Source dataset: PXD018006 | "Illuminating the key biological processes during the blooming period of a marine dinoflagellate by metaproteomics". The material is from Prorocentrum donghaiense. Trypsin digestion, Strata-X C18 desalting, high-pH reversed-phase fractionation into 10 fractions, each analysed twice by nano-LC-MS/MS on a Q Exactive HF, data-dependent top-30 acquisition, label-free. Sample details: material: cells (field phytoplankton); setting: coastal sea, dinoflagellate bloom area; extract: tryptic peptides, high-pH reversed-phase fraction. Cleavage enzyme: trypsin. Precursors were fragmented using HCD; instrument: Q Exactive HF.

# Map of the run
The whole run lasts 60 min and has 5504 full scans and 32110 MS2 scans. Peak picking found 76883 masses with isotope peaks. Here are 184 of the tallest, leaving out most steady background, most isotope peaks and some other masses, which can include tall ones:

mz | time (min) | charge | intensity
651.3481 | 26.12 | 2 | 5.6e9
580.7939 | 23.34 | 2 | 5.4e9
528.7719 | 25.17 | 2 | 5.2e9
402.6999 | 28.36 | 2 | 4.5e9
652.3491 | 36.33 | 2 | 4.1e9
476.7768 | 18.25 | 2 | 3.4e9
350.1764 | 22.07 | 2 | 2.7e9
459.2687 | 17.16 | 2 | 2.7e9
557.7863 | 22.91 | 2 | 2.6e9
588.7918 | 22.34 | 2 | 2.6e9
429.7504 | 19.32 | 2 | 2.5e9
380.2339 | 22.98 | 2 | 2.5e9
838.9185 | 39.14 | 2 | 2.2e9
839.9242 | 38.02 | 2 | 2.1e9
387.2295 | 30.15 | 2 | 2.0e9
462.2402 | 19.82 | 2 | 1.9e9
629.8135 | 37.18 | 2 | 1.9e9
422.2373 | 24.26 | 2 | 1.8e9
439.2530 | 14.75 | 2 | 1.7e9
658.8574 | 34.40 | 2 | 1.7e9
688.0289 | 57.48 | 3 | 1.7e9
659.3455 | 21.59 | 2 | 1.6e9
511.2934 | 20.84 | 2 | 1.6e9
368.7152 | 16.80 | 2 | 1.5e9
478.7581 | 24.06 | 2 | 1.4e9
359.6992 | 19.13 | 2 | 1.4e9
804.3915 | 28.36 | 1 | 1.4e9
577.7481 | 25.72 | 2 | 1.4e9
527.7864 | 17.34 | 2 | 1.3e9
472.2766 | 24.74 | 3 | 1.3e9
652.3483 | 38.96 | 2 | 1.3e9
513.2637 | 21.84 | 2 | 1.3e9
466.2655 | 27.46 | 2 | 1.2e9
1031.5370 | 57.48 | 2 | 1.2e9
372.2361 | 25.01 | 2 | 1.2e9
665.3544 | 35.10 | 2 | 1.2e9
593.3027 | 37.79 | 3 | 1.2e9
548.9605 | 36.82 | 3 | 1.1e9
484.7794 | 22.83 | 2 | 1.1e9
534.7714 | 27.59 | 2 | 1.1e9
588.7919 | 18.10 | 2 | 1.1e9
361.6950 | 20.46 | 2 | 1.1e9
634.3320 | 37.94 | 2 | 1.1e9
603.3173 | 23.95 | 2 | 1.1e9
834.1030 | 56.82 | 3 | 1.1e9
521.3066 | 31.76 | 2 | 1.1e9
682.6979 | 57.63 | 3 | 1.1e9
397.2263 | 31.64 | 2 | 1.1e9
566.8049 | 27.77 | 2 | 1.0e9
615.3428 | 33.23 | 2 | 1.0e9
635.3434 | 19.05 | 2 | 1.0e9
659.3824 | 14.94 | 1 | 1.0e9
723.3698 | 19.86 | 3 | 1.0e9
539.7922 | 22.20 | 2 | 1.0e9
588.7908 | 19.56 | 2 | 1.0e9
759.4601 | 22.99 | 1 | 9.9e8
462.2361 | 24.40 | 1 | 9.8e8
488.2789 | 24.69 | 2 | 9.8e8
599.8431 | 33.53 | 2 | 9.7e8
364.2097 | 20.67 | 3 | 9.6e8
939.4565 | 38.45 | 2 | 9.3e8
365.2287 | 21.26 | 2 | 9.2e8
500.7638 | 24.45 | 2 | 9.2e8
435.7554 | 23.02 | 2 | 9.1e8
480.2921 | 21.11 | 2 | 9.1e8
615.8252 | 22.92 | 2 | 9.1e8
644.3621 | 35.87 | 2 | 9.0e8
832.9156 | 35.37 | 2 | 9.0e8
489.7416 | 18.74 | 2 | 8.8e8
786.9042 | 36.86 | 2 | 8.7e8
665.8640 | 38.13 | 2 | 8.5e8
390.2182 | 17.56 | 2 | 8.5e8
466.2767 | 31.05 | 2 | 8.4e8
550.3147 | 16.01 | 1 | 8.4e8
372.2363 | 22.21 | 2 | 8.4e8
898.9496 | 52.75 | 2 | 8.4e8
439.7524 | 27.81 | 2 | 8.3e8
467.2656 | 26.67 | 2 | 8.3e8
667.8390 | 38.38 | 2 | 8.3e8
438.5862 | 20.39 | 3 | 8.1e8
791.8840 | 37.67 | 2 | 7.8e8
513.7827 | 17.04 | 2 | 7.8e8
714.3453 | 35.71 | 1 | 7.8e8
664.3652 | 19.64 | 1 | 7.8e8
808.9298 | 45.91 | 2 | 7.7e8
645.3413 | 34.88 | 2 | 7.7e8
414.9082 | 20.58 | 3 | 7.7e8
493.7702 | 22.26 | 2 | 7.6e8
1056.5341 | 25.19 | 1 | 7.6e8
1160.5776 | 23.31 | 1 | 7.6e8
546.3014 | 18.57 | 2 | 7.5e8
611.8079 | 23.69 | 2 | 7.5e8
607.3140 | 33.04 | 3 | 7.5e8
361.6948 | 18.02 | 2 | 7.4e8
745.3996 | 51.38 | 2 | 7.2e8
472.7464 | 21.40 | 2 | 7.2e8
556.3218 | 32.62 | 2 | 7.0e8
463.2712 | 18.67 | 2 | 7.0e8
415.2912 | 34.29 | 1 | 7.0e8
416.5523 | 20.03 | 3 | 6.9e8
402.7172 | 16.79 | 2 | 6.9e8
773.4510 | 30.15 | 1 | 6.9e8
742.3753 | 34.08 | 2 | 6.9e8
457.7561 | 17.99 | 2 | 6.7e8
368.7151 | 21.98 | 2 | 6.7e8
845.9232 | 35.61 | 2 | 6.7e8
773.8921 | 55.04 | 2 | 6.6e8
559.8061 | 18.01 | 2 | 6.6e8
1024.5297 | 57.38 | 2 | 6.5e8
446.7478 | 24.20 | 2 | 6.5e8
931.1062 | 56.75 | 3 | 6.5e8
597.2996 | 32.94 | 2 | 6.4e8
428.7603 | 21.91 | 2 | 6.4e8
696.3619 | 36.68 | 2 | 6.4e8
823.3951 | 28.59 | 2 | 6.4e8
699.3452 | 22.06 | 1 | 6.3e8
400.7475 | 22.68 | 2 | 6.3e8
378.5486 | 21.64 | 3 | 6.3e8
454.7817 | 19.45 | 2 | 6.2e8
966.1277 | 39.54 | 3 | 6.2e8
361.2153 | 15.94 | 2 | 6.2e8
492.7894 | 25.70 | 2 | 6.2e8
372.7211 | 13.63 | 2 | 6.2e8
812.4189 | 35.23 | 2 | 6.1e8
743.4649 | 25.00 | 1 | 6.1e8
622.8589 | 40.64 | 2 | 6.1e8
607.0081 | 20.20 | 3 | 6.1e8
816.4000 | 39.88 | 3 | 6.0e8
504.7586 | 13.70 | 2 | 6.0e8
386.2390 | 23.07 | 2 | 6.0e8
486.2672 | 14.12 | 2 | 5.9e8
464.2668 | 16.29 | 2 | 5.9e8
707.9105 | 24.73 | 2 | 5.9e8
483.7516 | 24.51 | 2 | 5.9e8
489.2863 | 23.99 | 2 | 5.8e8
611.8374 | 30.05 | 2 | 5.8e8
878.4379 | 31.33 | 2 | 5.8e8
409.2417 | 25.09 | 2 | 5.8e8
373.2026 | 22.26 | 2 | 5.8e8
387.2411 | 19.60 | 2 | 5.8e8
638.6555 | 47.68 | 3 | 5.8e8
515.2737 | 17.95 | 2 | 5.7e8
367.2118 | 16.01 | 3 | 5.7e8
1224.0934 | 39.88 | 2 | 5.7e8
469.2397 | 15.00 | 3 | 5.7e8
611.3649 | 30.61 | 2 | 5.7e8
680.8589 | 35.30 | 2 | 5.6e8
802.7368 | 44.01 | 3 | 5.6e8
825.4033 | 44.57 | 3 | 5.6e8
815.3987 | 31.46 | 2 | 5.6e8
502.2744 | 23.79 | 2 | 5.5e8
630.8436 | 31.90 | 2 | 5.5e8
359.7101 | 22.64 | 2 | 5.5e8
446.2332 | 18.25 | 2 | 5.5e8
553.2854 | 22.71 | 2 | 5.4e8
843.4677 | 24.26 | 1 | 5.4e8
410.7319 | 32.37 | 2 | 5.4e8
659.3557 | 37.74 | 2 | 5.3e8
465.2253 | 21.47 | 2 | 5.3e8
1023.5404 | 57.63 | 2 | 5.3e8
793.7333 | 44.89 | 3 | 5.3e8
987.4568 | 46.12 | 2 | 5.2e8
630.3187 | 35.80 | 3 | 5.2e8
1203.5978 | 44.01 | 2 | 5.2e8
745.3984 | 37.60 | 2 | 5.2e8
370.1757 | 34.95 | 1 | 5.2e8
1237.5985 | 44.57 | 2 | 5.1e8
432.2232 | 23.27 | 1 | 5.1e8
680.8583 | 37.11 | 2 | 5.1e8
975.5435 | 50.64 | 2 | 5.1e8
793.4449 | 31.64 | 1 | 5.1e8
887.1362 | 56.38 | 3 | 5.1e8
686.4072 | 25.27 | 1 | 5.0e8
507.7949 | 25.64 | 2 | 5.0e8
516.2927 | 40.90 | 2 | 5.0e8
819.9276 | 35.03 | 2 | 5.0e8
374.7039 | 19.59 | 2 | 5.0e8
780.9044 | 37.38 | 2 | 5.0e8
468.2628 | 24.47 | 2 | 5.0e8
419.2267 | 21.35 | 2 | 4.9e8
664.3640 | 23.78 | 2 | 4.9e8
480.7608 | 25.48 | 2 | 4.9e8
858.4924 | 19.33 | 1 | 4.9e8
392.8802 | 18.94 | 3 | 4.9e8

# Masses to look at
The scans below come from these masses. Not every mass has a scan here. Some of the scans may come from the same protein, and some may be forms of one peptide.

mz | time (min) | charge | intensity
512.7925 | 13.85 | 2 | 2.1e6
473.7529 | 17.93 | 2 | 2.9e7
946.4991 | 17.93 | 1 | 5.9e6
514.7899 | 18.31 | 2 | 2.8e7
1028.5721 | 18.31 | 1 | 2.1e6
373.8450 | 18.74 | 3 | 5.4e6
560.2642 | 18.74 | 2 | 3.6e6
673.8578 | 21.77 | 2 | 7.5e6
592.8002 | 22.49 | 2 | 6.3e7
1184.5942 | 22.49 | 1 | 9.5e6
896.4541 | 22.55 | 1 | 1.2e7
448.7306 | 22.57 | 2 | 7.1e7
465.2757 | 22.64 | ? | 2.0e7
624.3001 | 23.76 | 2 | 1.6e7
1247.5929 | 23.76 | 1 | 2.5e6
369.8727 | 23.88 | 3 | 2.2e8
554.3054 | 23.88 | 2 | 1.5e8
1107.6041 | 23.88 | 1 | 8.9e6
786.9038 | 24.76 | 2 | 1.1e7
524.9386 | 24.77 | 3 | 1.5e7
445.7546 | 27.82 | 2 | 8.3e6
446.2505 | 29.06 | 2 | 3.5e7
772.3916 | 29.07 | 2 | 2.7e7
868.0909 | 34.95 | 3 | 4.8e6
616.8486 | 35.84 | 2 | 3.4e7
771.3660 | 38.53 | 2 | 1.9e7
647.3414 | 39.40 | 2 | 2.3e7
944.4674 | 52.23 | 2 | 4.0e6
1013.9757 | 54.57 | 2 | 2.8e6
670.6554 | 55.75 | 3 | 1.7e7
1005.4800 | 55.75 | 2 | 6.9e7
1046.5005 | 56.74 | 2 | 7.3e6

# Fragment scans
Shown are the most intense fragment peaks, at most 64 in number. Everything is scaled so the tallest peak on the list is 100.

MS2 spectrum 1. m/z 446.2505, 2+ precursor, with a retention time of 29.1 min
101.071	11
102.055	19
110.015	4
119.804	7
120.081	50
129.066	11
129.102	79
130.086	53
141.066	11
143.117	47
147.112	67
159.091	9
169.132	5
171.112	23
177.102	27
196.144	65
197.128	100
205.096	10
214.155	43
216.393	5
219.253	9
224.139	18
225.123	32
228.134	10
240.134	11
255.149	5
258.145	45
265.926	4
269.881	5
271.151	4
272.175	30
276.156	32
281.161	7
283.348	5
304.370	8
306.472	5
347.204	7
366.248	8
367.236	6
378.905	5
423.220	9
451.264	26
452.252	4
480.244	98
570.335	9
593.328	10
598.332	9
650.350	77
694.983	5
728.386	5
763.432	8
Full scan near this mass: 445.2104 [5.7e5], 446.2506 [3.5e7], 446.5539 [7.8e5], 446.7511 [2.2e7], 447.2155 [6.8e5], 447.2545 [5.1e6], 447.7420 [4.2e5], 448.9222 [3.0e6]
Assigned peaks: 480.244 -> y4, 129.102 -> y1-H2O, 650.350 -> y6, 147.112 -> y1, 130.086 -> y1-NH3, 120.081 -> Imm-F, 143.117 -> internal LG-CO, 258.145 -> y2-H2O, 214.155 -> a2, 276.156 -> y2, 225.123 -> b2-NH3, 177.102 -> internal GF-CO, 451.264 -> b5-H2O, 171.112 -> internal LG, 102.055 -> Imm-E, 224.139 -> b2-H2O, 101.071 -> a1, 205.096 -> internal GF, 593.328 -> y5, 228.134 -> internal GLG, 598.332 -> b6-H2O, 423.220 -> y3, 763.432 -> y7, 281.161 -> b3-H2O, 452.252 -> b5-NH3
Peptide call: QLGLGFEK (0.99)
From: Chlorophyll a-b binding protein, chloroplastic (PCOR1329_LOCUS26622, A0ABN9S5I1, Prorocentrum cordatum)

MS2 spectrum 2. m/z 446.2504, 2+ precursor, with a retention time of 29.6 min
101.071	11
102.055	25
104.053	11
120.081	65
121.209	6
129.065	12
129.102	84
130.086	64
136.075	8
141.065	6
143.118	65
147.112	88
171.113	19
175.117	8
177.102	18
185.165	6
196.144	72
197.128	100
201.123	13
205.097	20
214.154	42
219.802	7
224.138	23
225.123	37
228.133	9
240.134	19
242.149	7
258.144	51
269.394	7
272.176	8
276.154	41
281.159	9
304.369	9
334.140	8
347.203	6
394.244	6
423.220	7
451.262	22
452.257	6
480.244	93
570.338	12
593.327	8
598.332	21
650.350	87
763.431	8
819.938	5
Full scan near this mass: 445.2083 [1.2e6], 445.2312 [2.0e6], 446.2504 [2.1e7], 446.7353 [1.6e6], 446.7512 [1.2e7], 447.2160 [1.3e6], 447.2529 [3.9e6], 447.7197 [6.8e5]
The same precursor as scan 1. Recurring here: that scan's y1, y2, y3, y4, y5, y6 and y7.
Assigned peaks: 480.244 -> y4, 147.112 -> y1, 650.350 -> y6, 129.102 -> y1-H2O, 143.118 -> internal LG-CO, 120.081 -> Imm-F, 130.086 -> y1-NH3, 258.144 -> y2-H2O, 214.154 -> a2, 276.154 -> y2, 225.123 -> b2-NH3, 102.055 -> Imm-E, 224.138 -> b2-H2O, 451.262 -> b5-H2O, 598.332 -> b6-H2O, 205.097 -> internal GF, 171.113 -> internal LG, 177.102 -> internal GF-CO, 101.071 -> a1, 281.159 -> b3-H2O, 228.133 -> internal GLG, 763.431 -> y7, 334.140 -> internal GFE, 593.327 -> y5, 423.220 -> y3, 242.149 -> b2, 394.244 -> b4-H2O
Peptide call: QLGLGFEK (0.99)
From: Chlorophyll a-b binding protein, chloroplastic (PCOR1329_LOCUS26622, A0ABN9S5I1, Prorocentrum cordatum)

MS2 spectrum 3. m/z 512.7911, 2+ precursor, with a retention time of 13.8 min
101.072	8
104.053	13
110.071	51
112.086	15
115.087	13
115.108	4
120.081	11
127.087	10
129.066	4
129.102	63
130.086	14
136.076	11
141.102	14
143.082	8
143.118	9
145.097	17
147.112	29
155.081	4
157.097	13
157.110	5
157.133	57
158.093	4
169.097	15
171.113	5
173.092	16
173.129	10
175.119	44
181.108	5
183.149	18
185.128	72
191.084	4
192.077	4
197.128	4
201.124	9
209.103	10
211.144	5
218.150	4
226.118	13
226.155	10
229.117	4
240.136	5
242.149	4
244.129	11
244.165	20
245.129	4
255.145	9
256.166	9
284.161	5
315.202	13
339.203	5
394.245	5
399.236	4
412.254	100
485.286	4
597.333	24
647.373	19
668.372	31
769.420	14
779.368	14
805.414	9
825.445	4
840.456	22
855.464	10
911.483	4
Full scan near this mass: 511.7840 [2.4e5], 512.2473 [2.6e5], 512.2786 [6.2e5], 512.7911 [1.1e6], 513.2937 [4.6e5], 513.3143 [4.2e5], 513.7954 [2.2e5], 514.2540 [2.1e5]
Assigned peaks: none made
Peptide call: unassigned

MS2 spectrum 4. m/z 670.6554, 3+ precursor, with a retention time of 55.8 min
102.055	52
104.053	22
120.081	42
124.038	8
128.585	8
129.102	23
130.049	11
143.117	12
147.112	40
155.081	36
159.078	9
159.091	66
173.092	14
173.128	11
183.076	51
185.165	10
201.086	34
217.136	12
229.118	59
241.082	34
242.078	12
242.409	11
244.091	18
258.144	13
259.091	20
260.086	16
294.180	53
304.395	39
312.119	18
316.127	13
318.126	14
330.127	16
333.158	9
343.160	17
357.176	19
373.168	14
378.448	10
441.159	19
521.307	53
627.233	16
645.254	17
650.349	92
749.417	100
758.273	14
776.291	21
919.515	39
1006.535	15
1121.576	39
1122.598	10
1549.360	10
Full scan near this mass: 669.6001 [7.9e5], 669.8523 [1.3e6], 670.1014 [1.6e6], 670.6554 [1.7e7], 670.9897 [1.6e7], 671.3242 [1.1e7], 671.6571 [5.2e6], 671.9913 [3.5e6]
Assigned peaks: 749.417 -> y6, 650.349 -> y5, 159.091 -> Imm-W, 229.118 -> internal ID, 521.307 -> y4, 294.180 -> y2, 102.055 -> a1, 183.076 -> b2-H2O, 120.081 -> Imm-F, 147.112 -> y1, 919.515 -> y8, 1121.576 -> y10, 241.082 -> internal EE-H2O, 201.086 -> b2, 129.102 -> y1-H2O, 104.053 -> Imm-M, 776.291 -> b6, 259.091 -> internal EE, 441.159 -> b4-H2O, 357.176 -> internal ENL, 312.119 -> b3-H2O, 244.091 -> internal EN, 343.160 -> internal VEN, 645.254 -> b5, 627.233 -> b5-H2O, 330.127 -> b3, 260.086 -> internal DSG, 758.273 -> b6-H2O, 318.126 -> internal WM, 373.168 -> internal IDSG, 173.092 -> a2, 258.144 -> internal SGL, 316.127 -> internal EW, 242.078 -> internal DSG-H2O
Peptide call: EAEEWMIDSGLVENLFK (0.99)
From: a variant or close relative of 50S ribosomal protein L17 (PCOR1329_LOCUS32861, A0ABN9SVA7, Prorocentrum cordatum)

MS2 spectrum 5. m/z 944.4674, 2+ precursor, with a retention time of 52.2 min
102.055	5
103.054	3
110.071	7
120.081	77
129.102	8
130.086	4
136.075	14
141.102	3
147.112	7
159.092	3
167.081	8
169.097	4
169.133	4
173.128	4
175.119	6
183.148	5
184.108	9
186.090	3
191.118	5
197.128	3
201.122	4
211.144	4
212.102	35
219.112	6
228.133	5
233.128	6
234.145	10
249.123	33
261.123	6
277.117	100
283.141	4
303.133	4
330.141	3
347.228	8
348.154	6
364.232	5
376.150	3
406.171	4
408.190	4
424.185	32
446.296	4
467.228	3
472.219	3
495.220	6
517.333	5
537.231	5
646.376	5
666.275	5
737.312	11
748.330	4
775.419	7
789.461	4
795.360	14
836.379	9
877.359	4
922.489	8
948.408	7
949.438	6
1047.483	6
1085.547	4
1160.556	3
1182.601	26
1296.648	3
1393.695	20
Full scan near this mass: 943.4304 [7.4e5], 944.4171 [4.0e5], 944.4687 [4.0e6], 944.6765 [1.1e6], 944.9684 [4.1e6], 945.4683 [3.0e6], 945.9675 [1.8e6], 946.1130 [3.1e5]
Assigned peaks: 277.117 -> b2, 120.081 -> Imm-F, 212.102 -> internal PN, 249.123 -> a2, 424.185 -> b3, 1182.601 -> y10, 1393.695 -> y12, 136.075 -> Imm-Y, 737.312 -> internal PYFEEA, 234.145 -> y2, 184.108 -> internal PN-CO, 347.228 -> y3, 922.489 -> y8, 129.102 -> y1-H2O, 147.112 -> y1, 775.419 -> y7, 219.112 -> internal FA, 348.154 -> internal EFA, 495.220 -> b4, 261.123 -> internal PY, 233.128 -> internal PY-CO, 191.118 -> internal FA-CO, 102.055 -> Imm-E, 537.231 -> internal PYFE, 517.333 -> y5, 646.376 -> y6, 666.275 -> internal PYFEE, 173.128 -> internal LS-CO, 408.190 -> internal PYF, 130.086 -> y1-NH3, 748.330 -> internal PNPYFE, 201.122 -> internal LS, 283.141 -> internal APN, 446.296 -> y4, 1085.547 -> y9, 169.097 -> internal AP, 406.171 -> b3-H2O, 1296.648 -> y11, 467.228 -> a4, 472.219 -> internal PNPY, 141.102 -> internal AP-CO
Peptide call: FEFAPNPYFEEAVLSK (0.90)
From: Nucleosome assembly protein (PCOR1329_LOCUS72183, A0ABN9X018, Prorocentrum cordatum)

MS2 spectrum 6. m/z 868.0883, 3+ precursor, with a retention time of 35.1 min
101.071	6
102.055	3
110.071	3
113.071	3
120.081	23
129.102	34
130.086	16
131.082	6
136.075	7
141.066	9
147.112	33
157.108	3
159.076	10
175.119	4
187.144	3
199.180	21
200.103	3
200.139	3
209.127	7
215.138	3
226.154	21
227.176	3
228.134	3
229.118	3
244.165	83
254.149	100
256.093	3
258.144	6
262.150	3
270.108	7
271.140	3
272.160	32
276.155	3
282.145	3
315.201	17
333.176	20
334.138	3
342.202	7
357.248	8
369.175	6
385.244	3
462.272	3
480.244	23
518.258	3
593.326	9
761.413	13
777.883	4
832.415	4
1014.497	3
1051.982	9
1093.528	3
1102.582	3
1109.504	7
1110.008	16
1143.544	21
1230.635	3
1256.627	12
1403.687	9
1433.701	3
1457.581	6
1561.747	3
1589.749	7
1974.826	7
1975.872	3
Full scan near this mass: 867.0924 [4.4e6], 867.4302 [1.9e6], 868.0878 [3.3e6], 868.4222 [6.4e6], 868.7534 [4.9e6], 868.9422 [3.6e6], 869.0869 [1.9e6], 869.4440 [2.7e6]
Assigned peaks: 254.149 -> b3-H2O, 244.165 -> y2, 129.102 -> y1-H2O, 147.112 -> y1, 272.160 -> b3, 120.081 -> Imm-F, 199.180 -> internal LI-CO, 226.154 -> y2-H2O, 315.201 -> y3, 130.086 -> y1-NH3, 1110.008 -> y20^2+ M+1, 761.413 -> y7, 159.076 -> b2, 141.066 -> b2-H2O, 1051.982 -> y19^2+, 357.248 -> a4, 1109.504 -> y20^2+, 342.202 -> internal LID, 136.075 -> Imm-Y, 131.082 -> a2, 101.071 -> Imm-Q, 777.883 -> y14^2+, 187.144 -> internal TL-CO, 227.176 -> internal LI, 385.244 -> b4, 518.258 -> internal PTTFA, 215.138 -> internal TL, 229.118 -> internal ID, 462.272 -> y4, 1102.582 -> y10
Peptide call: GTLIDGTQFDSSYDRGQPTTFAPK (0.90)
From: peptidylprolyl isomerase (PCOR1329_LOCUS9014, A0ABN9QC36, Prorocentrum cordatum)

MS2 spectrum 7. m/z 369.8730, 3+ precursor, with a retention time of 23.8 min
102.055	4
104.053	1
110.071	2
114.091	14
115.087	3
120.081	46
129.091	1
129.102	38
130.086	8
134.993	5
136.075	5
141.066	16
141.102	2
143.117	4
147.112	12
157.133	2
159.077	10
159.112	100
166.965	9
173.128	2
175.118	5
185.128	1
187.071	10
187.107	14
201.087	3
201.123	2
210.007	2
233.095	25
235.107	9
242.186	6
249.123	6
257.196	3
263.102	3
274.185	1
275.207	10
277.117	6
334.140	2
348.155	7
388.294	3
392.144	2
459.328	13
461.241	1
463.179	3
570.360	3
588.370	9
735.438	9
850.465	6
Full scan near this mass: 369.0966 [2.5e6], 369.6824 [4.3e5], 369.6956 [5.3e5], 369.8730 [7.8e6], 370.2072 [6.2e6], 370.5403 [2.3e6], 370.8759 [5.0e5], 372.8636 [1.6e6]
Assigned peaks: 159.112 -> a2, 120.081 -> Imm-F, 129.102 -> y1-H2O, 187.107 -> b2, 459.328 -> y4, 147.112 -> y1, 159.077 -> internal AD-CO, 275.207 -> y2, 187.071 -> internal AD, 588.370 -> y5, 735.438 -> y6, 235.107 -> internal DF-CO, 130.086 -> y1-NH3, 348.155 -> internal FEA, 850.465 -> y7, 242.186 -> internal LK, 249.123 -> internal FE-CO, 277.117 -> internal FE, 102.055 -> Imm-E, 388.294 -> y3, 463.179 -> internal ADFE, 257.196 -> y2-H2O, 263.102 -> internal DF, 201.087 -> internal EA, 570.360 -> y5-H2O, 334.140 -> internal ADF, 392.144 -> internal DFE, 157.133 -> internal AL-CO, 461.241 -> internal FEAL, 185.128 -> internal AL
Peptide call: SVADFEALKK (0.99)
From: Uncharacterized protein (PCOR1329_LOCUS1615, A0ABN9PJ86, Prorocentrum cordatum)

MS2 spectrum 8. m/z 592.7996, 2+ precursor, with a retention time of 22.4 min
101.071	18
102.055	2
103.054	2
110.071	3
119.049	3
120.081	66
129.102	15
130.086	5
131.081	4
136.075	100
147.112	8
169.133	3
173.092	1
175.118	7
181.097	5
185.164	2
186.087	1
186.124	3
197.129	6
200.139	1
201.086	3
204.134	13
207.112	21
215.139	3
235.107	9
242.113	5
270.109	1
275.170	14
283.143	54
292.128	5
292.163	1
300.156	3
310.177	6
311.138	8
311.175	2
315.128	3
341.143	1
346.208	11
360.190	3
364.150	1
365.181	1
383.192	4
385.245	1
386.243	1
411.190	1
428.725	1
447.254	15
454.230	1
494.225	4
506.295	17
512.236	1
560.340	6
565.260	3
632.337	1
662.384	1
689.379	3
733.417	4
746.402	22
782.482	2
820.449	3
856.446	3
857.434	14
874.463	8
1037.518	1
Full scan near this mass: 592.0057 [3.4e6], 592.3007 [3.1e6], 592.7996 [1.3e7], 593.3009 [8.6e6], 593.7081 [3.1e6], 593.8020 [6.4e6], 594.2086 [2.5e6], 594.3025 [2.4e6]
Assigned peaks: 136.075 -> Imm-Y, 120.081 -> Imm-F, 283.143 -> a2, 746.402 -> y8, 101.071 -> Imm-Q, 129.102 -> y1-H2O, 447.254 -> y5, 275.170 -> y3, 857.434 -> y9-NH3, 204.134 -> y2, 346.208 -> y4, 147.112 -> y1, 874.463 -> y9, 311.138 -> b2, 560.340 -> y6, 197.129 -> internal IT-H2O, 130.086 -> y1-NH3, 292.128 -> internal YQ, 856.446 -> y9-H2O, 186.124 -> y2-H2O, 689.379 -> y7, 300.156 -> internal GEI, 315.128 -> internal QGE, 215.139 -> internal IT, 102.055 -> Imm-E, 173.092 -> internal TA, 186.087 -> internal QG, 1037.518 -> y10, 428.725 -> y9-H2O^2+
Peptide call: FYQGEITAAGK (0.99)
From: proton-translocating NAD(P)(+) transhydrogenase (PCOR1329_LOCUS42004, A0ABN9TVK8, Prorocentrum cordatum)

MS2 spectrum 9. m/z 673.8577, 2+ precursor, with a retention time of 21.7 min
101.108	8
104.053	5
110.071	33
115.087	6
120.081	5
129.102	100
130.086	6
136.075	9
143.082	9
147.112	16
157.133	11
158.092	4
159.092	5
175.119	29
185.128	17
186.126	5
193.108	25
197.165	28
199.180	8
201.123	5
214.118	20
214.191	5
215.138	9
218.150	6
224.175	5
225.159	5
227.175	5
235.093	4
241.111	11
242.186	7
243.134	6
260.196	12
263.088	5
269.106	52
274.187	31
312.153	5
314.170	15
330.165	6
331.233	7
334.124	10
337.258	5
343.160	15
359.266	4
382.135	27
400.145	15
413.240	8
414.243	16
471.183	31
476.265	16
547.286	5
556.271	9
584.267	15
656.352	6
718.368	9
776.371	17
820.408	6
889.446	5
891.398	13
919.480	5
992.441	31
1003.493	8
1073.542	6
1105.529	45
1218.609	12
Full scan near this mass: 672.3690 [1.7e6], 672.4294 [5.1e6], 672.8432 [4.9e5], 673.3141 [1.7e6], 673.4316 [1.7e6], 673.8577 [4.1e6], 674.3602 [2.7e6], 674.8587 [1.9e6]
Assigned peaks: 1105.529 -> y10, 274.187 -> y2, 992.441 -> y9, 175.119 -> y1, 776.371 -> y7, 476.265 -> y4, 891.398 -> y8, 1218.609 -> y11, 101.108 -> a1, 242.186 -> b2, 330.165 -> internal LTD, 225.159 -> b2-NH3, 104.053 -> Imm-M, 312.153 -> internal LTD-H2O, 337.258 -> b3-H2O, 214.191 -> a2, 224.175 -> b2-H2O, 158.092 -> y1-NH3
Peptide call: KILTDANDMAVR (0.99)
From: glutamate synthase (ferredoxin) (PCOR1329_LOCUS4373, A0ABN9PS74, Prorocentrum cordatum)

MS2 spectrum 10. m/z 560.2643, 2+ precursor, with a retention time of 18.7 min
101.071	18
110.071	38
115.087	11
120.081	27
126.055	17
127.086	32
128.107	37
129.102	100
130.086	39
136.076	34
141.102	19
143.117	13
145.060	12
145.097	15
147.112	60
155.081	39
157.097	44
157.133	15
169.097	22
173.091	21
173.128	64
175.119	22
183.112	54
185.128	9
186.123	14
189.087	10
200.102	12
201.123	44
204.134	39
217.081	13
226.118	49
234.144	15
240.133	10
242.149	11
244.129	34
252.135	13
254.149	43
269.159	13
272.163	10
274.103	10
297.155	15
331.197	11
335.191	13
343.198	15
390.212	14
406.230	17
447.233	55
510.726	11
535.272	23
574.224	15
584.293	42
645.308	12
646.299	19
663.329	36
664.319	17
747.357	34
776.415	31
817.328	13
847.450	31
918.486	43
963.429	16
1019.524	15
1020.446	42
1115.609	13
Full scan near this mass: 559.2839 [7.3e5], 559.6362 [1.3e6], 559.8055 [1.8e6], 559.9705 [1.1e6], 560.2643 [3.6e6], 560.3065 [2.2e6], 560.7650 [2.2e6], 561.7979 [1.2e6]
Assigned peaks: 129.102 -> a2, 147.112 -> y1, 447.233 -> y4, 226.118 -> b3-H2O, 157.097 -> b2, 584.293 -> y5, 1020.446 -> y9, 204.134 -> y2, 130.086 -> y1-NH3, 110.071 -> Imm-H, 747.357 -> y6, 244.129 -> b3, 136.076 -> Imm-Y, 963.429 -> y8, 186.123 -> y2-H2O, 390.212 -> y3, 510.726 -> y9^2+, 274.103 -> internal GSE
Peptide call: VGSEYHGWGK (0.99)
From: Chlorophyll a-b binding protein, chloroplastic (PCOR1329_LOCUS26622, A0ABN9S5I1, Prorocentrum cordatum)

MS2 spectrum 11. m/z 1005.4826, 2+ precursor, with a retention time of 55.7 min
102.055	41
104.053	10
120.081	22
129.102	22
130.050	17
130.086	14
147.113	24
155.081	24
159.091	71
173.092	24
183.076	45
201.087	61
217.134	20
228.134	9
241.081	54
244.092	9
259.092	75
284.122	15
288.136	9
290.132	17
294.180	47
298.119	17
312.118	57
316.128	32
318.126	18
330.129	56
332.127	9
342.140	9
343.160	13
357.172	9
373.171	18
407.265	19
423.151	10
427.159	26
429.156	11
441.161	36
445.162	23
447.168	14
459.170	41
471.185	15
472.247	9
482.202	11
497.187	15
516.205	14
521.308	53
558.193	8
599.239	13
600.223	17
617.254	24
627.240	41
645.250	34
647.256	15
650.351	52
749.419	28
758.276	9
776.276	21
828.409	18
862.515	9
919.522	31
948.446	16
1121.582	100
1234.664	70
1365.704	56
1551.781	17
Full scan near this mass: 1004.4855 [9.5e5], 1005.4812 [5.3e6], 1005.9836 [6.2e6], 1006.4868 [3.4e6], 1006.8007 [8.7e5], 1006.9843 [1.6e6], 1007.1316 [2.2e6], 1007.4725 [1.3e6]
The same neutral mass as scan 4, at another charge and at about the same time. Shared peaks include that scan's b5, y1, y2, y4, y5, y6, y8 and y10.
Assigned peaks: 1121.582 -> y10, 259.092 -> internal EE, 159.091 -> Imm-W, 1234.664 -> y11, 201.087 -> b2, 312.118 -> b3-H2O, 1365.704 -> y12, 330.129 -> b3, 241.081 -> internal EE-H2O, 521.308 -> y4, 650.351 -> y5, 294.180 -> y2, 183.076 -> b2-H2O, 627.240 -> b5-H2O, 459.170 -> b4, 102.055 -> a1, 441.161 -> b4-H2O, 645.250 -> b5, 316.128 -> internal EW, 919.522 -> y8, 749.419 -> y6, 173.092 -> a2, 617.254 -> a5, 147.113 -> y1, 120.081 -> Imm-F, 129.102 -> y1-H2O, 407.265 -> y3, 373.171 -> internal IDSG, 318.126 -> internal WM, 290.132 -> internal WM-CO, 1551.781 -> y13, 298.119 -> internal EW-H2O, 447.168 -> internal EWM, 516.205 -> internal AEEW, 130.086 -> y1-NH3, 343.160 -> internal VEN, 429.156 -> internal EWM-H2O, 104.053 -> Imm-M, 288.136 -> internal EW-CO, 228.134 -> internal NL, 244.092 -> internal EN, 758.276 -> b6-H2O
Peptide call: EAEEWMIDSGLVENLFK (0.99)
From: a variant or close relative of 50S ribosomal protein L17 (PCOR1329_LOCUS32861, A0ABN9SVA7, Prorocentrum cordatum)

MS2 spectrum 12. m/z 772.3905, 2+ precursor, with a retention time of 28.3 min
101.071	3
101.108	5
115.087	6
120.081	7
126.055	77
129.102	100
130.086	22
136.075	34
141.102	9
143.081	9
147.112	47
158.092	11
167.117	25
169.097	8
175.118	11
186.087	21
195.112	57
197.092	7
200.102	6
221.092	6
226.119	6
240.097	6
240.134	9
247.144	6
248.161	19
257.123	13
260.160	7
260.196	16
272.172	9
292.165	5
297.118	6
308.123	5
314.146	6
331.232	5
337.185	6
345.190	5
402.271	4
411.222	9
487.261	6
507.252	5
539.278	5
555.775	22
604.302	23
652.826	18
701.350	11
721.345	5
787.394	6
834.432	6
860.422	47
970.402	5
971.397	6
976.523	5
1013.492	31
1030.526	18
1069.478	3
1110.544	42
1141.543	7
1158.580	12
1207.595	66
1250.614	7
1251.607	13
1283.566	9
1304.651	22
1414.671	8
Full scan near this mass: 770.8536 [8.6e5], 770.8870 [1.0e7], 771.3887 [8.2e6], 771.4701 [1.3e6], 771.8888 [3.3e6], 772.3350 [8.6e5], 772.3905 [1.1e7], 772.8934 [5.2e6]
Assigned peaks: 129.102 -> y1-H2O, 1207.595 -> y11, 195.112 -> internal PP, 147.112 -> y1, 1110.544 -> y10, 136.075 -> Imm-Y, 1013.492 -> y9, 167.117 -> internal PP-CO, 604.302 -> y11^2+, 555.775 -> y10^2+, 130.086 -> y1-NH3, 1304.651 -> y12, 248.161 -> y2, 652.826 -> y12^2+, 701.350 -> y13^2+, 143.081 -> b2, 240.134 -> b3, 141.102 -> internal AP-CO, 411.222 -> y3, 169.097 -> internal AP, 120.081 -> Imm-F, 787.394 -> y7, 337.185 -> b4, 115.087 -> a2, 539.278 -> y5, 292.165 -> internal PPP, 507.252 -> y9^2+, 101.108 -> Imm-K
Peptide call: AAPPPPPETFGAYTK (0.99)
From: Uncharacterized protein (PCOR1329_LOCUS17239, A0ABN9R392, Prorocentrum cordatum)

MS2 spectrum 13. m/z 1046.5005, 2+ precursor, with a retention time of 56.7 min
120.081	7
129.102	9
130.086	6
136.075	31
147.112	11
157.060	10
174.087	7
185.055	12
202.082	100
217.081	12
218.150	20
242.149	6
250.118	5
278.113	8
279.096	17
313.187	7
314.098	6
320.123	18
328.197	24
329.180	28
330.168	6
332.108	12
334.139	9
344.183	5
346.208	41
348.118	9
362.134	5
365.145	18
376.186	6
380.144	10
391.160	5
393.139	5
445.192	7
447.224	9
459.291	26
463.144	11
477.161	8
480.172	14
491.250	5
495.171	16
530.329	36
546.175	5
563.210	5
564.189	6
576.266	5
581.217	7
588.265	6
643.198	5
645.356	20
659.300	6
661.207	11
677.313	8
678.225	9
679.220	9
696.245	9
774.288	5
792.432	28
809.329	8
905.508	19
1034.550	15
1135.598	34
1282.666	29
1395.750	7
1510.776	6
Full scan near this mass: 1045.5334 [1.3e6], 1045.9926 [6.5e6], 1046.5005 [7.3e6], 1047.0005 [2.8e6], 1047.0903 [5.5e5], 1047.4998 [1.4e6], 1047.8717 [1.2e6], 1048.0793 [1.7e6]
Assigned peaks: 202.082 -> b2, 346.208 -> y3, 530.329 -> y5, 1135.598 -> y10, 136.075 -> Imm-Y, 1282.666 -> y11, 329.180 -> y3-NH3, 459.291 -> y4, 328.197 -> y3-H2O, 218.150 -> y2, 645.356 -> y6, 905.508 -> y8, 365.145 -> b3, 279.096 -> internal YD, 495.171 -> internal YDTD, 1034.550 -> y9, 480.172 -> b4, 185.055 -> b2-NH3, 217.081 -> internal DT, 332.108 -> internal DTD, 147.112 -> y1, 463.144 -> b4-NH3, 380.144 -> internal YDT, 447.224 -> internal IFDA, 334.139 -> internal FDA, 696.245 -> b6, 129.102 -> y1-H2O, 679.220 -> b6-NH3, 348.118 -> b3-NH3, 278.113 -> internal NY, 809.329 -> b7, 581.217 -> b5, 445.192 -> internal DTDL, 174.087 -> a2, 313.187 -> internal AIQ, 120.081 -> Imm-F, 1395.750 -> y12, 330.168 -> internal TDL, 564.189 -> b5-NH3, 376.186 -> internal DLF, 314.098 -> internal DTD-H2O, 1510.776 -> y13, 242.149 -> internal IQ, 130.086 -> y1-NH3, 491.250 -> internal LFTE, 563.210 -> b5-H2O, 250.118 -> internal NY-CO, 362.134 -> internal YDT-H2O, 344.183 -> internal TEI, 393.139 -> internal NYD
Peptide call: SNYDTDLFTEIFDAIQAK via the M+1 peak (0.99)
From: Alanine--tRNA ligase (PCOR1329_LOCUS26152, A0ABN9S382, Prorocentrum cordatum)

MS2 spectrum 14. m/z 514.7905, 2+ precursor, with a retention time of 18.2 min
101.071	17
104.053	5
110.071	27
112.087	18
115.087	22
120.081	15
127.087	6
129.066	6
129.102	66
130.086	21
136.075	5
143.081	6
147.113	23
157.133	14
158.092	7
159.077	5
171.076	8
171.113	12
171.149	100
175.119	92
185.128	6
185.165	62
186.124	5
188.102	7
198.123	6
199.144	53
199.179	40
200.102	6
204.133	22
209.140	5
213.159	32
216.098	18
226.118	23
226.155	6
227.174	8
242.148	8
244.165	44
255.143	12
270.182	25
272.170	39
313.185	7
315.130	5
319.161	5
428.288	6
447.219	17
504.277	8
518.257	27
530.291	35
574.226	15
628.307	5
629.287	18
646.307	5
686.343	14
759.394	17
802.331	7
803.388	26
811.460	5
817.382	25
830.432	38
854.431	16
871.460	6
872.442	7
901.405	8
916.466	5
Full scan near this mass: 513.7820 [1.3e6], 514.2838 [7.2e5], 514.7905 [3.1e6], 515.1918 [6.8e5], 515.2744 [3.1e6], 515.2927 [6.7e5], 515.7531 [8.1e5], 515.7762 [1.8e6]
Assigned peaks: 171.149 -> a2, 129.102 -> y1-H2O, 199.144 -> b2, 830.432 -> y9, 518.257 -> y6, 270.182 -> b3, 147.113 -> y1, 204.133 -> y2, 130.086 -> y1-NH3, 629.287 -> y7-NH3, 447.219 -> y5, 101.071 -> Imm-Q, 759.394 -> y8, 313.185 -> internal ALQ, 200.102 -> internal AGA, 315.130 -> internal AGAD, 319.161 -> y3, 628.307 -> y7-H2O, 186.124 -> y2-H2O, 646.307 -> y7
Peptide call: VVALQAGADGK (0.99)
From: SKI-interacting protein SKIP SNW domain-containing protein (PCOR1329_LOCUS46796, A0ABN9UEK4, Prorocentrum cordatum)

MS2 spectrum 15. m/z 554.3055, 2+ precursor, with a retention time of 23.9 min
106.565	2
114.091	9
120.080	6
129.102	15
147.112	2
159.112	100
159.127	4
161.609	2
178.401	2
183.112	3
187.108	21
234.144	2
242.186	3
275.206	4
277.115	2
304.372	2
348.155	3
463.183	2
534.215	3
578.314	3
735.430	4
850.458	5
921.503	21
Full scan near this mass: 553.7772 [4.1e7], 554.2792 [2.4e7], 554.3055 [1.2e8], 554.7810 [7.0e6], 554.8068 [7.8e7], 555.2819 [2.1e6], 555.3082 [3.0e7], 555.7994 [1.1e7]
Same neutral mass as scan 7, at another charge and at about the same time. Recurring here: scan 7's b2, y1, y2, y6 and y7.
Assigned peaks: 159.112 -> a2, 921.503 -> y8, 187.108 -> b2, 129.102 -> y1-H2O, 120.080 -> Imm-F, 850.458 -> y7, 275.206 -> y2, 735.430 -> y6, 348.155 -> internal FEA, 242.186 -> internal LK, 463.183 -> internal ADFE, 147.112 -> y1, 277.115 -> internal FE
Peptide call: SVADFEALKK (0.99)
From: Uncharacterized protein (PCOR1329_LOCUS1615, A0ABN9PJ86, Prorocentrum cordatum)

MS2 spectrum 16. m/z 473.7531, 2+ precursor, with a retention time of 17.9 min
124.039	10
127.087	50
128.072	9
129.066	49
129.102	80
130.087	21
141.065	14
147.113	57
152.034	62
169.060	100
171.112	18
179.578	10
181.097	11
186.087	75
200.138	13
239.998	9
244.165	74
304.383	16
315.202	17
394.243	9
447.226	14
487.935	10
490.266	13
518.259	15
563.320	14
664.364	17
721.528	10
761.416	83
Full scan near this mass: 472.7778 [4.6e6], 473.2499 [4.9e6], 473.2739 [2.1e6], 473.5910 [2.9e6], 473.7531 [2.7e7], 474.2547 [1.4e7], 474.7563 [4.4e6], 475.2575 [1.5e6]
Relative to scan 6, this peptide measures about 1655.75 Da lighter. Shared peaks include scan 6's y1, y2, y3 and y7.
Assigned peaks: 169.060 -> b2-NH3, 761.416 -> y7, 129.102 -> y1-H2O, 186.087 -> b2, 244.165 -> y2, 147.113 -> y1, 130.087 -> y1-NH3, 664.364 -> y6, 315.202 -> y3, 518.259 -> internal PTTFA, 563.320 -> y5, 447.226 -> internal PTTF
Peptide call: GQPTTFAPK (0.99)
From: peptidylprolyl isomerase (PCOR1329_LOCUS9014, A0ABN9QC36, Prorocentrum cordatum)

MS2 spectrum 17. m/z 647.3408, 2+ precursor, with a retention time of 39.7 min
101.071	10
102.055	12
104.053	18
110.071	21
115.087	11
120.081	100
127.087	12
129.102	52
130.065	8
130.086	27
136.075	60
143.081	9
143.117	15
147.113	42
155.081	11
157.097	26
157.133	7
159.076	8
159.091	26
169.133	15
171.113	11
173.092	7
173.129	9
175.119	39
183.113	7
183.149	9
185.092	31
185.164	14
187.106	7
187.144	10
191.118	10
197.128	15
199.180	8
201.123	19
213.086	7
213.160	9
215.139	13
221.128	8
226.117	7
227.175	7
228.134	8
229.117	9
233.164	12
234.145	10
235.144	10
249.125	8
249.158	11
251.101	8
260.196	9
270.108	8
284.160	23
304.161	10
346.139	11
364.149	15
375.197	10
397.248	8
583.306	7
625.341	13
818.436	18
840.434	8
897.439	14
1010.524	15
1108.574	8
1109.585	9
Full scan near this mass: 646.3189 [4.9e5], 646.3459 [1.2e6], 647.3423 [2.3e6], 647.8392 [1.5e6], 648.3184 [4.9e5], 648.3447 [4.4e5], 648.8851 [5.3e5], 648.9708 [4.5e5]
Assigned peaks: 136.075 -> Imm-Y, 129.102 -> y1-H2O, 147.113 -> y1, 185.092 -> b2, 130.086 -> y1-NH3, 157.097 -> a2, 284.160 -> b3, 104.053 -> Imm-M, 1010.524 -> y8, 897.439 -> y7, 102.055 -> Imm-E, 1109.585 -> y9, 397.248 -> b4
Peptide call: SPVLIEDYMVK (0.90)
From: proton-translocating NAD(P)(+) transhydrogenase (PCOR1329_LOCUS42004, A0ABN9TVK8, Prorocentrum cordatum)

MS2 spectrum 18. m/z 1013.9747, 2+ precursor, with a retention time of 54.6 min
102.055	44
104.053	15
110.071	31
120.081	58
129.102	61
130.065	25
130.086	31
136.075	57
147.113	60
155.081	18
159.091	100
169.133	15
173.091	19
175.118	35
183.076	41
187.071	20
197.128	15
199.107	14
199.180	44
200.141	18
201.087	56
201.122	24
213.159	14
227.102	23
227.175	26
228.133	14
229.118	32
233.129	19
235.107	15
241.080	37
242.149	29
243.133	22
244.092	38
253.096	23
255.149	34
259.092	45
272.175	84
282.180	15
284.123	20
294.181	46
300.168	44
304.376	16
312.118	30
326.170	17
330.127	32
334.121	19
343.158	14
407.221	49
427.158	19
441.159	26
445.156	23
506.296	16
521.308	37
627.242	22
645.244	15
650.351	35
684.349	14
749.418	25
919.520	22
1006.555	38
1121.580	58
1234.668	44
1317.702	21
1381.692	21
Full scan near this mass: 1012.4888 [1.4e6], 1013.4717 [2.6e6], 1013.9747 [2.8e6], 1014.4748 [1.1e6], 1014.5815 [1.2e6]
Assigned peaks: 159.091 -> Imm-W, 129.102 -> y1-H2O, 147.113 -> y1, 1121.580 -> y10, 120.081 -> Imm-F, 201.087 -> b2, 294.181 -> y2, 259.092 -> internal EE, 1234.668 -> y11, 102.055 -> a1, 183.076 -> b2-H2O, 1006.555 -> y9, 244.092 -> internal EN, 241.080 -> internal EE-H2O, 521.308 -> y4, 650.351 -> y5, 330.127 -> b3, 229.118 -> internal ID, 130.086 -> y1-NH3, 312.118 -> b3-H2O, 441.159 -> b4-H2O, 749.418 -> y6, 201.122 -> internal ID-CO, 919.520 -> y8, 627.242 -> b5-H2O, 1317.702 -> y12-CH4SO, 1381.692 -> y12, 334.121 -> internal WM(+15.99), 173.091 -> a2, 645.244 -> b5, 104.053 -> Imm-M, 228.133 -> internal NL, 213.159 -> internal LV
Peptide call: EAEEWM(+15.99)IDSGLVENLFK via the M+1 peak (0.99)
From: a variant or close relative of 50S ribosomal protein L17 (PCOR1329_LOCUS32861, A0ABN9SVA7, Prorocentrum cordatum)

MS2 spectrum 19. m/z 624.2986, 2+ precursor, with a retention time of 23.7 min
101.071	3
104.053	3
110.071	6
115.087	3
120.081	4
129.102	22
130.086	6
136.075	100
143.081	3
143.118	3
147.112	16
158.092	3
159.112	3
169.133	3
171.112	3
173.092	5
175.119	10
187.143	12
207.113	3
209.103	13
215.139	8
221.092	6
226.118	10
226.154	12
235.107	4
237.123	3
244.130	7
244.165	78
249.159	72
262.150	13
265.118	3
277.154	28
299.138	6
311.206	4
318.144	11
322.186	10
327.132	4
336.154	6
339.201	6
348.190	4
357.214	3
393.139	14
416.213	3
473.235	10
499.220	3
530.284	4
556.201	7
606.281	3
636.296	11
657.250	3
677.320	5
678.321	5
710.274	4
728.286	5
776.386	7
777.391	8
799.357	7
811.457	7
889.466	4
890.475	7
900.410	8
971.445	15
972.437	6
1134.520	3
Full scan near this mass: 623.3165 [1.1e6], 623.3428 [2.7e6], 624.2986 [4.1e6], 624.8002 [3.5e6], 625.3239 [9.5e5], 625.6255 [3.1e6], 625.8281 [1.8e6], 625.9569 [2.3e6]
Assigned peaks: 136.075 -> Imm-Y, 244.165 -> y2, 249.159 -> a2, 277.154 -> b2, 129.102 -> y1-H2O, 147.112 -> y1, 971.445 -> y9, 393.139 -> internal YGGD, 226.154 -> y2-H2O, 318.144 -> internal YAT-H2O, 636.296 -> y6, 473.235 -> y5, 900.410 -> y8, 799.357 -> y7, 130.086 -> y1-NH3, 221.092 -> internal YG, 336.154 -> internal YAT, 299.138 -> internal YY-CO, 173.092 -> internal AT, 327.132 -> internal YY, 348.190 -> b3, 235.107 -> internal YA, 207.113 -> internal YA-CO, 237.123 -> y5^2+, 265.118 -> internal TY, 1134.520 -> y10, 499.220 -> internal YATY, 416.213 -> y4
Peptide call: LYATYYGGDPK (0.99)
From: Alanine--tRNA ligase (PCOR1329_LOCUS26152, A0ABN9S382, Prorocentrum cordatum)

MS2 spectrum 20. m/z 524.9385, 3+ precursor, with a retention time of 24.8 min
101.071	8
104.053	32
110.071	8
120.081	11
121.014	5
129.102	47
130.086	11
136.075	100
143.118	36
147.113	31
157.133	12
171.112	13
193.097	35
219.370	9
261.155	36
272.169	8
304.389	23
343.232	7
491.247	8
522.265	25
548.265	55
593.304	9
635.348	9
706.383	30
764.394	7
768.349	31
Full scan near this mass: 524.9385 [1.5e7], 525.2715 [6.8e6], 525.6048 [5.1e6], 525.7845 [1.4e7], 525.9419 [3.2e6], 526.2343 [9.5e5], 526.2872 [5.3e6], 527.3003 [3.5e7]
Assigned peaks: 136.075 -> Imm-Y, 548.265 -> y6, 129.102 -> y1-H2O, 143.118 -> internal AV-CO, 261.155 -> y3, 768.349 -> y8, 147.113 -> y1, 706.383 -> b7, 522.265 -> b5, 171.112 -> internal AV, 130.086 -> y1-NH3, 635.348 -> b6, 110.071 -> Imm-H, 491.247 -> y5
Peptide call: LDHGVLAVGYGTEGGK (0.99)
From: Cysteine protease (PCOR1329_LOCUS38150, A0ABN9TEK6, Prorocentrum cordatum)

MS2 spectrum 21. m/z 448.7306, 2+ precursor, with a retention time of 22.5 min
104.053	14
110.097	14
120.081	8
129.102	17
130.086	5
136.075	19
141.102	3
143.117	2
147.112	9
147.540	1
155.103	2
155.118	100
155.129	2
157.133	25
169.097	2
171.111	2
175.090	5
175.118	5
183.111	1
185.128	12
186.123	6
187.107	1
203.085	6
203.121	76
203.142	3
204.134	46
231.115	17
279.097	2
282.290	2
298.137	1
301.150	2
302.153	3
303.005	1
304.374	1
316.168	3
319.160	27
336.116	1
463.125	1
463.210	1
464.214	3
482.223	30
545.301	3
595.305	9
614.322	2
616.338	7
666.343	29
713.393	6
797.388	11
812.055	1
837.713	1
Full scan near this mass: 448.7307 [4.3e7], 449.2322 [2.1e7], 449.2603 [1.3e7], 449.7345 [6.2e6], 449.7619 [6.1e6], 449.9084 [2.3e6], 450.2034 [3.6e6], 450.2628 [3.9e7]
Assigned peaks: 203.121 -> a2, 204.134 -> y2, 482.223 -> y4, 666.343 -> y6, 319.160 -> y3, 157.133 -> internal AI-CO, 136.075 -> Imm-Y, 231.115 -> b2, 129.102 -> y1-H2O, 104.053 -> Imm-M, 185.128 -> internal AI, 797.388 -> y7, 595.305 -> y5, 147.112 -> y1, 186.123 -> y2-H2O, 203.085 -> internal MA, 175.090 -> internal MA-CO, 130.086 -> y1-NH3, 316.168 -> internal MAI, 302.153 -> b3, 464.214 -> y4-H2O, 301.150 -> y3-H2O, 279.097 -> internal YD, 187.107 -> y2-NH3, 336.116 -> internal YDG
Peptide call: VMAIYDGK (0.99)
From: Alanine--tRNA ligase (PCOR1329_LOCUS26152, A0ABN9S382, Prorocentrum cordatum)

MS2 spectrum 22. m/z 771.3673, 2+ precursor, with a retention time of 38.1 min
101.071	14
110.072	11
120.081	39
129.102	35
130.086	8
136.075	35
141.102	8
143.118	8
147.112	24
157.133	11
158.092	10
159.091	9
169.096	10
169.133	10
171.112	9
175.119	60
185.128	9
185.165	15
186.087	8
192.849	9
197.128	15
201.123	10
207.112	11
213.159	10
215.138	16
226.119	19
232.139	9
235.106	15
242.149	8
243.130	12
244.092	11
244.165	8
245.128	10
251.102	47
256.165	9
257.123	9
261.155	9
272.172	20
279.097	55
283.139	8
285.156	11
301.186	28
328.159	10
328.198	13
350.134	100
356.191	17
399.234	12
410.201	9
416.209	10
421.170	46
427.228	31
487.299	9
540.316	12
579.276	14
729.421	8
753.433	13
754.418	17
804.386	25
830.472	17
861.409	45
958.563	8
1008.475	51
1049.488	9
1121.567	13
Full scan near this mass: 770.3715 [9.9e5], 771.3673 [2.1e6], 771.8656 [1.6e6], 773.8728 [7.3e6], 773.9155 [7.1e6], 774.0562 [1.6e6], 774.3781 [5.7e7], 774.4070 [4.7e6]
Assigned peaks: 350.134 -> b3, 279.097 -> b2, 1008.475 -> y9, 251.102 -> a2, 421.170 -> b4, 861.409 -> y8, 120.081 -> Imm-F, 129.102 -> y1-H2O, 136.075 -> Imm-Y, 301.186 -> y3, 804.386 -> y7, 147.112 -> y1, 226.119 -> internal PQ, 235.106 -> internal YA, 101.071 -> Imm-Q, 579.276 -> y5, 1121.567 -> y10, 207.112 -> internal YA-CO, 157.133 -> internal AI-CO, 416.209 -> y4, 256.165 -> internal AAI, 185.128 -> internal AI, 244.165 -> y2, 130.086 -> y1-NH3, 283.139 -> internal GPQ
Peptide call: DYAAIFGPQYN(+0.98)GPK (0.99)
From: 50S ribosomal protein L17 (PCOR1329_LOCUS32861, A0ABN9SVA7, Prorocentrum cordatum)

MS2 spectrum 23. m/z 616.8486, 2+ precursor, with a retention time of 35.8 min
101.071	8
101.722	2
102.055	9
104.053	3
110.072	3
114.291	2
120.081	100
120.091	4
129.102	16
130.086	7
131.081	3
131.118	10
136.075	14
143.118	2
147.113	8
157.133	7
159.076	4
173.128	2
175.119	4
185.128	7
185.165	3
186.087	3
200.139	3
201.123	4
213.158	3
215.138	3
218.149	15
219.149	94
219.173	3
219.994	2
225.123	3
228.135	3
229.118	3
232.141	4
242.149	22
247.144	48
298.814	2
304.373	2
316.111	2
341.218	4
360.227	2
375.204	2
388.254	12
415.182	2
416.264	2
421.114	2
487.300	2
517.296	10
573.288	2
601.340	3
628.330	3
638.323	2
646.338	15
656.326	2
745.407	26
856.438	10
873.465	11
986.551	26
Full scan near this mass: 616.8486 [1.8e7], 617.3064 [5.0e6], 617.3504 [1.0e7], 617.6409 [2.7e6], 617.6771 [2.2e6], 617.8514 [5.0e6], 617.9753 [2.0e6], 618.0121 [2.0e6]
Assigned peaks: 120.081 -> Imm-F, 219.149 -> a2, 247.144 -> b2, 745.407 -> y7, 986.551 -> y9, 242.149 -> internal LQ, 129.102 -> y1-H2O, 218.149 -> y2, 646.338 -> y6, 388.254 -> y4, 873.465 -> y8, 517.296 -> y5, 856.438 -> y8-NH3, 102.055 -> Imm-E, 147.113 -> y1, 101.071 -> Imm-Q, 185.128 -> internal IA, 130.086 -> y1-NH3, 157.133 -> internal IA-CO, 341.218 -> internal VLQ, 201.123 -> y2-NH3, 229.118 -> internal VE, 628.330 -> y6-H2O, 228.135 -> internal QV, 200.139 -> y2-H2O, 213.158 -> internal VL, 185.165 -> internal VL-CO, 415.182 -> internal VEEG, 360.227 -> b3, 316.111 -> internal EEG
Peptide call: FVLQVEEGIAK (0.99)
From: Alanine--tRNA ligase (PCOR1329_LOCUS26152, A0ABN9S382, Prorocentrum cordatum)

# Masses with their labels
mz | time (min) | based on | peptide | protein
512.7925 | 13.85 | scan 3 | unknown | -
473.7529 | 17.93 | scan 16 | GQPTTFAPK | peptidylprolyl isomerase (A0ABN9QC36)
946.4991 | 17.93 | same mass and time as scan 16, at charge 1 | GQPTTFAPK | peptidylprolyl isomerase (A0ABN9QC36)
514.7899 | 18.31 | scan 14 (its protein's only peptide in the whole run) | VVALQAGADGK | SKI-interacting protein SKIP SNW domain-containing protein (A0ABN9UEK4) (rests on one peptide)
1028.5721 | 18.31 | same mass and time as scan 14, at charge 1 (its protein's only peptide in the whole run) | VVALQAGADGK | SKI-interacting protein SKIP SNW domain-containing protein (A0ABN9UEK4) (rests on one peptide)
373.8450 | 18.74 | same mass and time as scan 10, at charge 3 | VGSEYHGWGK | Chlorophyll a-b binding protein, chloroplastic (A0ABN9S5I1)
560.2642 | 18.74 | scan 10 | VGSEYHGWGK | Chlorophyll a-b binding protein, chloroplastic (A0ABN9S5I1)
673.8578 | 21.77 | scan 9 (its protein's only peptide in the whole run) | KILTDANDMAVR | glutamate synthase (ferredoxin) (A0ABN9PS74) (rests on one peptide)
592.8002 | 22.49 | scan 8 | FYQGEITAAGK | proton-translocating NAD(P)(+) transhydrogenase (A0ABN9TVK8)
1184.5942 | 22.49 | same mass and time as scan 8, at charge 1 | FYQGEITAAGK | proton-translocating NAD(P)(+) transhydrogenase (A0ABN9TVK8)
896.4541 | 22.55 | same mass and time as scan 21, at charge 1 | VMAIYDGK | Alanine--tRNA ligase (A0ABN9S382)
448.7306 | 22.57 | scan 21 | VMAIYDGK | Alanine--tRNA ligase (A0ABN9S382)
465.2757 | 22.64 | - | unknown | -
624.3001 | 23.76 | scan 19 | LYATYYGGDPK | Alanine--tRNA ligase (A0ABN9S382)
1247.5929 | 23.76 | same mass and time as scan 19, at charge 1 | LYATYYGGDPK | Alanine--tRNA ligase (A0ABN9S382)
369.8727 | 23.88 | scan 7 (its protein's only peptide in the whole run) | SVADFEALKK | Uncharacterized protein (A0ABN9PJ86) (rests on one peptide)
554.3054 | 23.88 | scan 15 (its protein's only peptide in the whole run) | SVADFEALKK | Uncharacterized protein (A0ABN9PJ86) (rests on one peptide)
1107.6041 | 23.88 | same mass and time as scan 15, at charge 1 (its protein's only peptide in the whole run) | SVADFEALKK | Uncharacterized protein (A0ABN9PJ86) (rests on one peptide)
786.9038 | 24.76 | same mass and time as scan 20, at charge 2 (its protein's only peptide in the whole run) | LDHGVLAVGYGTEGGK | Cysteine protease (A0ABN9TEK6) (rests on one peptide)
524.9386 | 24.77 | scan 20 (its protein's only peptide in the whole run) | LDHGVLAVGYGTEGGK | Cysteine protease (A0ABN9TEK6) (rests on one peptide)
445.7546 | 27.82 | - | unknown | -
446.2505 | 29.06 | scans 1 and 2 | QLGLGFEK | Chlorophyll a-b binding protein, chloroplastic (A0ABN9S5I1)
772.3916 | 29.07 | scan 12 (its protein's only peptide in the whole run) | AAPPPPPETFGAYTK | Uncharacterized protein (A0ABN9R392) (rests on one peptide)
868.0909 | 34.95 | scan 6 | GTLIDGTQFDSSYDRGQPTTFAPK | peptidylprolyl isomerase (A0ABN9QC36)
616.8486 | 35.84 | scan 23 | FVLQVEEGIAK | Alanine--tRNA ligase (A0ABN9S382)
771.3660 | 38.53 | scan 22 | DYAAIFGPQYN(+0.98)GPK | 50S ribosomal protein L17 (A0ABN9SVA7)
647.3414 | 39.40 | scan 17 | SPVLIEDYMVK | proton-translocating NAD(P)(+) transhydrogenase (A0ABN9TVK8)
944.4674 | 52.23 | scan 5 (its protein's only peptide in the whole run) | FEFAPNPYFEEAVLSK | Nucleosome assembly protein (A0ABN9X018) (rests on one peptide)
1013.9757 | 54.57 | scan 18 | EAEEWM(+15.99)IDSGLVENLFK via the M+1 peak | a variant or close relative of 50S ribosomal protein L17 (A0ABN9SVA7)
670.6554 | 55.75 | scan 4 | EAEEWMIDSGLVENLFK | a variant or close relative of 50S ribosomal protein L17 (A0ABN9SVA7)
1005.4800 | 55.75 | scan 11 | EAEEWMIDSGLVENLFK | a variant or close relative of 50S ribosomal protein L17 (A0ABN9SVA7)
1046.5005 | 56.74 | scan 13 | SNYDTDLFTEIFDAIQAK via the M+1 peak | Alanine--tRNA ligase (A0ABN9S382)

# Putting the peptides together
- Scans 1, 2 and 10: 2 peptides of Chlorophyll a-b binding protein, chloroplastic (PCOR1329_LOCUS26622, A0ABN9S5I1, Prorocentrum cordatum). These scans cover residues 94-103 and 194-201 of its 222 residues.
- Scans 4, 11, 18 and 22: 2 peptides of 50S ribosomal protein L17 (PCOR1329_LOCUS32861, A0ABN9SVA7, Prorocentrum cordatum) or of its close relatives.
- Scans 6 and 16: 2 peptides of peptidylprolyl isomerase (PCOR1329_LOCUS9014, A0ABN9QC36, Prorocentrum cordatum). These scans cover residues 69-92 of its 155 residues.
- Scans 8 and 17: 2 peptides of proton-translocating NAD(P)(+) transhydrogenase (PCOR1329_LOCUS42004, A0ABN9TVK8, Prorocentrum cordatum). These scans cover residues 128-138 and 238-248 of its 1292 residues.
- Scans 13, 19, 21 and 23: 4 peptides of Alanine--tRNA ligase (PCOR1329_LOCUS26152, A0ABN9S382, Prorocentrum cordatum). These scans cover residues 175-185, 298-315, 543-550 and 772-782 of its 1208 residues.